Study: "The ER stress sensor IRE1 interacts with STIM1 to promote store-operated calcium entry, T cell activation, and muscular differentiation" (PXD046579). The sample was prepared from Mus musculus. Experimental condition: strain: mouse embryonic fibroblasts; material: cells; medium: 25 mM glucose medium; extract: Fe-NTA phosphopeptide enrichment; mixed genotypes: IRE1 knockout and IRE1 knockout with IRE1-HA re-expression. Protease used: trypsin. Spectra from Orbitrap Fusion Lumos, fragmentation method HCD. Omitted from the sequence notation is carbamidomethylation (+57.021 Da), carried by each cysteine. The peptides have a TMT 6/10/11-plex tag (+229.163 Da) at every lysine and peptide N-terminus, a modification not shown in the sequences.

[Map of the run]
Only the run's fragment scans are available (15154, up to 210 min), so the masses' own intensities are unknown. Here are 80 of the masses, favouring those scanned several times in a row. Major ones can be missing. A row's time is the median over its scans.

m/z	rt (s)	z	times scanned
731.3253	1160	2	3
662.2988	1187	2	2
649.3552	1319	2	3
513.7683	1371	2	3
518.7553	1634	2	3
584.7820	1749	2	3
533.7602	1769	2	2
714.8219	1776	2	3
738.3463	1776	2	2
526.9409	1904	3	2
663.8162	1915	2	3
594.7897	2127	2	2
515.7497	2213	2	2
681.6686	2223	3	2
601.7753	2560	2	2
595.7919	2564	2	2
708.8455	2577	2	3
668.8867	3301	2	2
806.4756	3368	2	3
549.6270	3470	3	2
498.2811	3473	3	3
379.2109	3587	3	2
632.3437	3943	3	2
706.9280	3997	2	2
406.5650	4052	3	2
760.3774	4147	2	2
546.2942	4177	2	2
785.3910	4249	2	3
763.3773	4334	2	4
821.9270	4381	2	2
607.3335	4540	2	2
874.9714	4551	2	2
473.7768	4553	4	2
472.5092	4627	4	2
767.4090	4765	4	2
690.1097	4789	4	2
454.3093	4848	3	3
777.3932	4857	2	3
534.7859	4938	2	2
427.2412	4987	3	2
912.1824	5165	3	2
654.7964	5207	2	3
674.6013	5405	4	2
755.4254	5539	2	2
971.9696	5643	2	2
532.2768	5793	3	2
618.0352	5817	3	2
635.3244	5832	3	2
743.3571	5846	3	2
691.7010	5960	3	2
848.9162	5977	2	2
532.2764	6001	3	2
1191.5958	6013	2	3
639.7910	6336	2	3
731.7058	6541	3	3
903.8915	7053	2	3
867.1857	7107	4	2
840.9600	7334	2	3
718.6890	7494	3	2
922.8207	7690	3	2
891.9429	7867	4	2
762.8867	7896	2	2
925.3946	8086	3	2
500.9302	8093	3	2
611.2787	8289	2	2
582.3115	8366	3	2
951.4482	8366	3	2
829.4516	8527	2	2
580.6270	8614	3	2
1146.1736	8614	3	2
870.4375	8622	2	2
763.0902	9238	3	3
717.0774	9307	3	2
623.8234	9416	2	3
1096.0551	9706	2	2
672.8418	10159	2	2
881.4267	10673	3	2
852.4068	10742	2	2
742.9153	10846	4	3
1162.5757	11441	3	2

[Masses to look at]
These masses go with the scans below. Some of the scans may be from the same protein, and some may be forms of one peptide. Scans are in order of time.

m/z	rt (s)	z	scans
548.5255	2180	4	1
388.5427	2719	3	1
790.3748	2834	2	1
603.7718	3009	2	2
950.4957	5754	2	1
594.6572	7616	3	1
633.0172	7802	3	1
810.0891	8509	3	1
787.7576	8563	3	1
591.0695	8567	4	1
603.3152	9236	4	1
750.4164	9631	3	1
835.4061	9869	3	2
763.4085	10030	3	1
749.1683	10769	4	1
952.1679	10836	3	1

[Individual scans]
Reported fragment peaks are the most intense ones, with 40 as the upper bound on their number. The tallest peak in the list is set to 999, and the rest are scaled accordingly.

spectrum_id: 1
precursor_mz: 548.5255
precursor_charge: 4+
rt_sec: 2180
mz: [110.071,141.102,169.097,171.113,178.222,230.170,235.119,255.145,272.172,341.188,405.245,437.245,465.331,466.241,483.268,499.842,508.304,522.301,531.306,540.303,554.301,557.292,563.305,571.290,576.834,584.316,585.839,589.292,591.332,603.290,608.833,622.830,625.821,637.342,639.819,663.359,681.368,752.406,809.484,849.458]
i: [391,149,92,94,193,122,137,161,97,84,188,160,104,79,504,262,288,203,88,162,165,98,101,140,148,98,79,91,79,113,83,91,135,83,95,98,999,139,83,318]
Putative IDs: {"TAM[Oxidation]RVS[Phospho]PHHPAPTPNPR": "75%", "T[Phospho]AM[Oxidation]RVSPHHPAPTPNPR": "25%"}
Protein: Runt-related transcription factor 1 (Runx1, Q03347)
Interpreted peaks under the best match:
110.071 Imm-H
141.102 int(PA-CO)
169.097 int(PA)
230.170 intact tag
235.119 int(PH)
255.145 y2-NH3
272.172 y2
341.188 y6++
437.245 b6-H3PO4++
466.241 y4-NH3
483.268 y4
554.301 b8-H3PO4++
584.316 y5
603.290 b8++
622.830 b9-H3PO4++
663.359 y6-H2O
681.368 y6
752.406 y7
849.458 y8

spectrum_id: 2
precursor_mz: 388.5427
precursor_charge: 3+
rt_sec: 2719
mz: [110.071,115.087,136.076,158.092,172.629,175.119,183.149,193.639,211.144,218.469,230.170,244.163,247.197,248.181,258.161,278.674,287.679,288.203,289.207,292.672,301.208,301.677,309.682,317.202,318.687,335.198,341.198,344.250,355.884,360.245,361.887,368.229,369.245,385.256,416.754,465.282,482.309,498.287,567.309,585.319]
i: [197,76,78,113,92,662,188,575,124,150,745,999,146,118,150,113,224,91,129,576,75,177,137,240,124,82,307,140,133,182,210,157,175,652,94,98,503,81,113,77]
Putative IDs: {"RES[Phospho]PPIR": "99%"}
Protein: Nuclear receptor corepressor 1 (Ncor1, Q60974)
Interpreted peaks:
158.092 y1-NH3
175.119 y1
183.149 int(PI-CO)
193.639 b1++
211.144 int(PI)
230.170 intact tag
258.161 b2++
288.203 y2
292.672 b3-H3PO4++
341.198 b4-H3PO4++
355.884 p-H3PO4+++
368.229 y3-NH3
385.256 y3
465.282 y4-NH3
482.309 y4
498.287 b2-NH3

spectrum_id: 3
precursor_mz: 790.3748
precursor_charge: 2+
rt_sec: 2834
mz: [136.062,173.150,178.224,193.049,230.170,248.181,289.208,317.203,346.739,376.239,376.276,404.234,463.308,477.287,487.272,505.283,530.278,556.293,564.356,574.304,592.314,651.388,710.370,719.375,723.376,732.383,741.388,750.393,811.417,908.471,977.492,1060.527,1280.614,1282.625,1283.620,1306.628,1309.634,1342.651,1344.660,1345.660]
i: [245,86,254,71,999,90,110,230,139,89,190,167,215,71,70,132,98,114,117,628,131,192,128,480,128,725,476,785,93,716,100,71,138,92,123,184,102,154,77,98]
Putative IDs: {"SSTS[Phospho]PCSTSK": "99%"}
Protein: Nuclear receptor corepressor 1 (Ncor1, Q60974)
Interpreted peaks:
230.170 intact tag
289.208 a1
317.203 b1
376.239 a2
376.276 y1
404.234 b2
463.308 y2
477.287 a3
487.272 b3-H2O
505.283 b3
564.356 y3
574.304 b4-H3PO4
651.388 y4
741.388 p-H3PO4++
811.417 y5
908.471 y6
977.492 y7-H3PO4

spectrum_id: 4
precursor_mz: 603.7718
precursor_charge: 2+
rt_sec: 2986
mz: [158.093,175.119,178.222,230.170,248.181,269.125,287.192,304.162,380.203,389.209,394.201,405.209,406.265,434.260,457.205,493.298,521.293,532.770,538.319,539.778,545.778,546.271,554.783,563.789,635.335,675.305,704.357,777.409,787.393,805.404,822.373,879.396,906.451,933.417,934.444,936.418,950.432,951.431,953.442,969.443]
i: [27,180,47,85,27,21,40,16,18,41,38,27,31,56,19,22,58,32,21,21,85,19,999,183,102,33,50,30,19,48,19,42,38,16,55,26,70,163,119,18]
Putative IDs: {"GFSNS[Phospho]TER": "98%"}
Protein: Inactive tyrosine-protein kinase PEAK1 (Peak1, Q69Z38)
Interpreted peaks:
158.093 y1-NH3
175.119 y1
230.170 intact tag
287.192 b1
304.162 y2
405.209 y3
406.265 a2
434.260 b2
493.298 a3
521.293 b3
554.783 p-H3PO4++
635.335 b4
675.305 y6-H3PO4
704.357 b5-H3PO4
805.404 b6-H3PO4
822.373 y7-H3PO4
934.444 b7-H3PO4

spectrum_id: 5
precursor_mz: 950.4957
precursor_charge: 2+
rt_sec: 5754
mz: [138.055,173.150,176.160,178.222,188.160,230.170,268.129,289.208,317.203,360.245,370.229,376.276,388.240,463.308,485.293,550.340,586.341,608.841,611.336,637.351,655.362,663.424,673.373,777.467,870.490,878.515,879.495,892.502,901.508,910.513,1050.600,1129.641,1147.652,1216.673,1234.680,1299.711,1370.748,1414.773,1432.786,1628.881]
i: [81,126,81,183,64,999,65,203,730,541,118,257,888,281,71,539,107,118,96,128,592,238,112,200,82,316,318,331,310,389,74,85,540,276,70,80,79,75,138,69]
Putative IDs: {"SAPTS[Phospho]PTATNISSK": "99%"}
Protein: Inactive tyrosine-protein kinase PEAK1 (Peak1, Q69Z38)
Interpreted peaks:
230.170 intact tag
289.208 a1
317.203 b1
360.245 a2
370.229 b2-H2O
376.276 y1
388.240 b2
463.308 y2
485.293 b3
550.340 y3
586.341 b4
608.841 y10-H3PO4++
655.362 b5-H3PO4
663.424 y4
777.467 y5
878.515 y6
901.508 p-H3PO4++
1050.600 y8
1129.641 y9-H2O
1147.652 y9
1216.673 y10-H3PO4
1414.773 y12-H3PO4

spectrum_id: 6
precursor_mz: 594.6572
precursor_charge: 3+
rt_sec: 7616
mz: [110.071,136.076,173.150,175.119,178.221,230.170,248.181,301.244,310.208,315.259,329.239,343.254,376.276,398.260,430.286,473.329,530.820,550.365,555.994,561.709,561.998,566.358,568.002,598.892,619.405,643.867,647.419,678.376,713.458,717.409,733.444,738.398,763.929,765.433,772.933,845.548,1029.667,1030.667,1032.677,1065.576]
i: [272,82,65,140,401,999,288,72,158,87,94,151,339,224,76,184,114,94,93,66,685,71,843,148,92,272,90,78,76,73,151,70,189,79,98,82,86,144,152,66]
Putative IDs: {"VS[Phospho]PENLVDKSR": "99%"}
Protein: Nuclear receptor corepressor 1 (Ncor1, Q60974)
Interpreted peaks:
175.119 y1
230.170 intact tag
301.244 a1
310.208 y3++
329.239 b1
398.260 b2-H3PO4
530.820 y7++
561.998 p-H3PO4+++
619.405 y3
643.867 y9++
678.376 y10-H3PO4++
717.409 y4-NH3
738.398 b5-H3PO4
1065.576 b8-H3PO4

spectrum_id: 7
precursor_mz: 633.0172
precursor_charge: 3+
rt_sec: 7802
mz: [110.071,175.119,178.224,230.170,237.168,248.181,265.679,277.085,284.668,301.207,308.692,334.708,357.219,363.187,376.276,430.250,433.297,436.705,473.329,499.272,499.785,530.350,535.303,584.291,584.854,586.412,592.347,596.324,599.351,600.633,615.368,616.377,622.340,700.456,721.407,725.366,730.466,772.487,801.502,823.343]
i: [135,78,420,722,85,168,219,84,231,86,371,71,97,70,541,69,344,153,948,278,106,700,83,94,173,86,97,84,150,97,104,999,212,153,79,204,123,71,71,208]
Putative IDs: {"RFT[Phospho]PPSTALSPGK": "99%"}
Protein: Runt-related transcription factor 1 (Runx1, Q03347)
Interpreted peaks:
230.170 intact tag
265.679 y3++
308.692 b3-H3PO4++
357.219 b4-H3PO4++
376.276 y1
433.297 y2
499.785 b7-H3PO4++
530.350 y3
535.303 b8-H3PO4++
584.291 b8++
592.347 y10++
616.377 b3-H3PO4
730.466 y5
801.502 y6

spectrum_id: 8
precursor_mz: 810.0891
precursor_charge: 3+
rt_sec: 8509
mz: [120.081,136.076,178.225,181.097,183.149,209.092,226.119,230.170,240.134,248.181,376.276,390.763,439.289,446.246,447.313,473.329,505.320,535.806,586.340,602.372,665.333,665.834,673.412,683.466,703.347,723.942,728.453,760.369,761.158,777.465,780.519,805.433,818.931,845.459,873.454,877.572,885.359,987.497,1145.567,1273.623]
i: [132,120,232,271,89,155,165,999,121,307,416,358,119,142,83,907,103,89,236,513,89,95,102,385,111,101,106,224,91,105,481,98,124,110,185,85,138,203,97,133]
Putative IDs: {"TDQEGLNASQPT[Phospho]PPPLPK": "99%"}
Protein: Inactive tyrosine-protein kinase PEAK1 (Peak1, Q69Z38)
Interpreted peaks:
226.119 int(QP)
230.170 intact tag
376.276 y1
390.763 y5++
439.289 y6++
446.246 b2
473.329 y2
683.466 y4
703.347 b4
760.369 b5
780.519 y5
845.459 a6
873.454 b6
877.572 y6
987.497 b7
1145.567 b9
1273.623 b10

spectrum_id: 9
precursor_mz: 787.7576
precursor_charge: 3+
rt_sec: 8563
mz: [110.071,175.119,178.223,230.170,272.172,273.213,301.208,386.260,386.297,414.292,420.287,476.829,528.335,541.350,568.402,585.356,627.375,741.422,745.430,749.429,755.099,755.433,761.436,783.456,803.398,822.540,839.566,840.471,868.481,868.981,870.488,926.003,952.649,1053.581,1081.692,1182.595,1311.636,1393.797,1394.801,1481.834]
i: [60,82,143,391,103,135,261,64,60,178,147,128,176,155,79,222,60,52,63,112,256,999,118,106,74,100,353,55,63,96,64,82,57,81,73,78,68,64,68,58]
Putative IDs: {"AINGPTSAS[Phospho]GDEIPKLPR": "95%"}
Protein: RNA-binding protein FXR1 (Fxr1, Q61584)
Interpreted peaks:
175.119 y1
230.170 intact tag
272.172 y2
273.213 a1
301.208 b1
386.297 a2
414.292 b2
420.287 y5++
476.829 y6++
528.335 b3
541.350 y7++
568.402 int(IPK)
585.356 b4
627.375 y9++
755.099 p-H3PO4+++
783.456 b6
822.540 y5-NH3
839.566 y5
868.481 y15-H3PO4++
868.981 y15-H3PO4++ isotope
870.488 b7
952.649 y6
1081.692 y7
1182.595 b11-H3PO4
1311.636 b12-H3PO4
1393.797 y11-H3PO4
1394.801 y11-H3PO4 isotope

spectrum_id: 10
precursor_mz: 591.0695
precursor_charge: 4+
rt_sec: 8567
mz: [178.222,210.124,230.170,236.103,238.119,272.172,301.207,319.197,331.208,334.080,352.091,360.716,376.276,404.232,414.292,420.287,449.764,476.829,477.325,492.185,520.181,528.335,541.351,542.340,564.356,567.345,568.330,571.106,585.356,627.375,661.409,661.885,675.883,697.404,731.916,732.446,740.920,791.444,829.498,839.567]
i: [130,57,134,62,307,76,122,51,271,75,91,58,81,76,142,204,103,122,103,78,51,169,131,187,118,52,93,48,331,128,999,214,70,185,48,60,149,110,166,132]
Same neutral mass as scan 9, at another charge and at about the same time. Recurring here: that scan's b3, b4, y2, y5, y5++, y6++, y7++ and y9++.
Putative IDs: {"AINGPTSAS[Phospho]GDEIPKLPR": "95%"}
Protein: RNA-binding protein FXR1 (Fxr1, Q61584)
Interpreted peaks:
230.170 intact tag
272.172 y2
301.207 b1
414.292 b2
420.287 y5++
476.829 y6++
528.335 b3
541.351 y7++
567.345 b4-H2O
568.330 b4-NH3
585.356 b4
627.375 y9++
661.885 y10-H3PO4++
697.404 y11-H3PO4++
740.920 y12-H3PO4++
791.444 y13-H3PO4++
839.567 y5

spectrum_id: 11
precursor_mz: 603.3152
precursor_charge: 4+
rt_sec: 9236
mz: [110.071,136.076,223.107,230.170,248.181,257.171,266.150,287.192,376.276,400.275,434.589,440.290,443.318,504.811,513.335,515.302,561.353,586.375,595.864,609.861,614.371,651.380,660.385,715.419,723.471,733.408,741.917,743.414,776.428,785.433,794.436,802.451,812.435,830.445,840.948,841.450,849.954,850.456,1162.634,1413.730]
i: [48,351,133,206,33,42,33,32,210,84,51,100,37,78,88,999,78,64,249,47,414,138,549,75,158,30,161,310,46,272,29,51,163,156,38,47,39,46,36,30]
Putative IDs: {"GLDVESYES[Phospho]LERPLHK": "99%"}
Protein: Inactive tyrosine-protein kinase PEAK1 (Peak1, Q69Z38)
Interpreted peaks:
110.071 Imm-H
136.076 Imm-Y
230.170 intact tag
257.171 y2++
287.192 b1
376.276 y1
400.275 b2
440.290 y5++
504.811 y6++
513.335 y2
515.302 b3
561.353 y7++
586.375 a4
595.864 y8-H3PO4++
614.371 b4
660.385 y9-H3PO4++
715.419 a5
723.471 y4
741.917 y10-H3PO4++
743.414 b5
785.433 y11-H3PO4++
802.451 a6
812.435 b6-H2O
830.445 b6
849.954 y12-H3PO4++
850.456 y12-H3PO4++ isotope

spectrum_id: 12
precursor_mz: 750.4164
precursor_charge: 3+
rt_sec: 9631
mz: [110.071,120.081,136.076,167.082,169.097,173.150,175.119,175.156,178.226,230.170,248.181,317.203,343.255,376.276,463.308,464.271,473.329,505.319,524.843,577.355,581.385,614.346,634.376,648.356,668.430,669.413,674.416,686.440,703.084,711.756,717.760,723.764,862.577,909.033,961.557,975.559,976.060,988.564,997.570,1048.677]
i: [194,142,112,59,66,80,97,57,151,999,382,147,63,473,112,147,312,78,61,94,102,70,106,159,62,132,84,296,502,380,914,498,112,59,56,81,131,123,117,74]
Putative IDs: {"SFLGTS[Phospho]GELSVKEK": "50%", "SFLGT[Phospho]SGELSVKEK": "50%"}
Protein: Inactive tyrosine-protein kinase PEAK1 (Peak1, Q69Z38)
Interpreted peaks under the best match:
120.081 Imm-F
230.170 intact tag
317.203 b1
376.276 y1
464.271 b2
505.319 y2
524.843 y5++
577.355 b3
581.385 y6++
634.376 b4
674.416 y8++
717.760 p-H3PO4+++
862.577 y3
1048.677 y5

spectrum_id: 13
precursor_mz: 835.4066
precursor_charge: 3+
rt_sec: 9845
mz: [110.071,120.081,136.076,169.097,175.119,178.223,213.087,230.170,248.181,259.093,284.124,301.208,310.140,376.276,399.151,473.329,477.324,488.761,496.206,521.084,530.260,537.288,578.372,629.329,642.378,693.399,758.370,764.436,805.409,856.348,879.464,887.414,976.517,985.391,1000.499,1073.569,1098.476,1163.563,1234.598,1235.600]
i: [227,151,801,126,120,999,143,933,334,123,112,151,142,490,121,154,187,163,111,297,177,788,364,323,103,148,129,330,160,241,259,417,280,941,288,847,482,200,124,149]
Putative IDs: {"ACS[Phospho]VEELYAVPPDADTTK": "99%"}
Protein: Inactive tyrosine-protein kinase PEAK1 (Peak1, Q69Z38)
Interpreted peaks:
136.076 Imm-Y
213.087 int(PD)
230.170 intact tag
259.093 int(EE)
284.124 int(PDA)
301.208 b1
310.140 int(PPD)
376.276 y1
399.151 int(PDAD)
477.324 y2
488.761 y7++
496.206 int(PPDAD)
530.260 b3-H3PO4
537.288 y8++
578.372 y3
629.329 b4-H3PO4
693.399 y4
758.370 b5-H3PO4
764.436 y5
856.348 b5
879.464 y6
887.414 b6-H3PO4
976.517 y7
985.391 b6
1000.499 b7-H3PO4
1073.569 y8
1098.476 b7
1163.563 b8-H3PO4
1234.598 b9-H3PO4
1235.600 b9-H3PO4 isotope

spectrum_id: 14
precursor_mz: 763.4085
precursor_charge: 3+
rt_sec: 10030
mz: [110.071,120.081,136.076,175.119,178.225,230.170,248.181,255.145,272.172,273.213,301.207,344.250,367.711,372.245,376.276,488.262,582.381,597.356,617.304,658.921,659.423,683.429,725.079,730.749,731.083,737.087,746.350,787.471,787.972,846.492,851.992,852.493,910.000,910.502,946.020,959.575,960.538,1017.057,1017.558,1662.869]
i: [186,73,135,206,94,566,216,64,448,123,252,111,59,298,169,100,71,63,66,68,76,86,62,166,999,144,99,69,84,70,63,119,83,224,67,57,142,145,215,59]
Putative IDs: {"AAPLTYIKQEEFS[Phospho]PR": "99%"}
Protein: Nuclear receptor corepressor 1 (Ncor1, Q60974)
Interpreted peaks:
120.081 Imm-F
136.076 Imm-Y
175.119 y1
230.170 intact tag
255.145 y2-NH3
272.172 y2
273.213 a1
301.207 b1
344.250 a2
372.245 b2
488.262 y4-H3PO4
582.381 b4
617.304 y5-H3PO4
658.921 b8++
659.423 b8++ isotope
683.429 b5
730.749 p-H3PO4+++
746.350 y6-H3PO4
787.471 b10++
787.972 b10++ isotope
846.492 b6
851.992 b11++
852.493 b11++ isotope
910.000 y13-H3PO4++
959.575 b7

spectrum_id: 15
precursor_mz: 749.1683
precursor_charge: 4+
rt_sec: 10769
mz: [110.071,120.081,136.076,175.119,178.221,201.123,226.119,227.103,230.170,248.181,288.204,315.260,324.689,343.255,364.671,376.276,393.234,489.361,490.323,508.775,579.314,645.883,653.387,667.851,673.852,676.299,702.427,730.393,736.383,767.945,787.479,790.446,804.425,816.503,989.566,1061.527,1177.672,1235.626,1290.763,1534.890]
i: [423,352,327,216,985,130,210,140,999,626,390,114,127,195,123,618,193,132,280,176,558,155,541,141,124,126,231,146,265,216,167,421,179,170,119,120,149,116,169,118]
Putative IDs: {"IFYHPETTQLMILSASEATVKR": "99%"}
Protein: RNA-binding protein FXR1 (Fxr1, Q61584)
Interpreted peaks:
110.071 Imm-H
120.081 Imm-F
136.076 Imm-Y
175.119 y1
201.123 int(LS)
227.103 int(PE)
230.170 intact tag
315.260 a1
343.255 b1
393.234 y9+++
490.323 b2
508.775 b6++
645.883 y10++
653.387 b3
673.852 b9++
702.427 y11++
730.393 b10++
767.945 y12++
790.446 b4
989.566 y16++
1177.672 y9
1290.763 y10
1534.890 y12

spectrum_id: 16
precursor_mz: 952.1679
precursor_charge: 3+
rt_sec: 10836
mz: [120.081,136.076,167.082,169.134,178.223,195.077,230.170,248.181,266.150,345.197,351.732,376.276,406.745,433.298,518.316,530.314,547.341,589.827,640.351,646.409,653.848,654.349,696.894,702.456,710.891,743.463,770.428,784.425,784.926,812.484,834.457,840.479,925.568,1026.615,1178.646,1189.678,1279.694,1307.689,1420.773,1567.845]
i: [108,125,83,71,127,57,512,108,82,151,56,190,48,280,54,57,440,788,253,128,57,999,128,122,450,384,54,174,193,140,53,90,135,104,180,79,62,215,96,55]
Putative IDs: {"DKPTYDEIFYTLS[Phospho]PVNGK": "99%"}
Protein: EH domain-containing protein 1 (Ehd1, Q9WVK4)
Interpreted peaks:
120.081 Imm-F
136.076 Imm-Y
230.170 intact tag
345.197 b1
351.732 b2++
376.276 y1
406.745 y6-H3PO4++
433.298 y2
530.314 y3-NH3
547.341 y3
589.827 b6++
646.409 y4
654.349 b7++
702.456 b2
710.891 b8++
743.463 y5
784.425 b9++
784.926 b9++ isotope
812.484 y6-H3PO4
925.568 y7-H3PO4
1026.615 y8-H3PO4
1178.646 b6
1189.678 y9-H3PO4
1279.694 a7
1307.689 b7
1420.773 b8
1567.845 b9

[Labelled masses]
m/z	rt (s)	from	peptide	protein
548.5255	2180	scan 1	TAM[Oxidation]RVS[Phospho]PHHPAPTPNPR (site uncertain)	Runx1
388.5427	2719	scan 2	RES[Phospho]PPIR	Ncor1
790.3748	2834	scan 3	SSTS[Phospho]PCSTSK	Ncor1
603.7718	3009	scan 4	GFSNS[Phospho]TER	Peak1
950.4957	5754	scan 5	SAPTS[Phospho]PTATNISSK	Peak1
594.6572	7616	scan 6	VS[Phospho]PENLVDKSR	Ncor1
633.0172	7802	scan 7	RFT[Phospho]PPSTALSPGK	Runx1
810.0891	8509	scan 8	TDQEGLNASQPT[Phospho]PPPLPK	Peak1
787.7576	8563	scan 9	AINGPTSAS[Phospho]GDEIPKLPR	Fxr1
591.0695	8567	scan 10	AINGPTSAS[Phospho]GDEIPKLPR	Fxr1
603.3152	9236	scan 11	GLDVESYES[Phospho]LERPLHK	Peak1
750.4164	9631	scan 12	SFLGTS[Phospho]GELSVKEK (site uncertain)	Peak1
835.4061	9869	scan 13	ACS[Phospho]VEELYAVPPDADTTK	Peak1
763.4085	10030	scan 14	AAPLTYIKQEEFS[Phospho]PR	Ncor1
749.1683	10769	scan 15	IFYHPETTQLMILSASEATVKR	Fxr1
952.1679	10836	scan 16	DKPTYDEIFYTLS[Phospho]PVNGK	Ehd1

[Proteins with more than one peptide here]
- Scans 1 and 7: 2 peptides of Runt-related transcription factor 1 (Runx1, Q03347). These scans cover residues 12-24 and 207-223 of its 451 residues.
- Scans 2, 3, 6 and 14: 4 peptides of Nuclear receptor corepressor 1 (Ncor1, Q60974). These scans cover residues 1001-1010, 1110-1124, 1331-1337 and 2133-2143 of its 2453 residues.
- Scans 4, 5, 8, 11, 12 and 13: 6 peptides of Inactive tyrosine-protein kinase PEAK1 (Peak1, Q69Z38). These scans cover residues 565-578, 640-653, 687-694, 789-806, 1130-1147 and 1198-1213 of its 1735 residues.
- Scans 9, 10 and 15: 2 peptides of RNA-binding protein FXR1 (Fxr1, Q61584). These scans cover residues 159-180 and 635-652 of its 677 residues.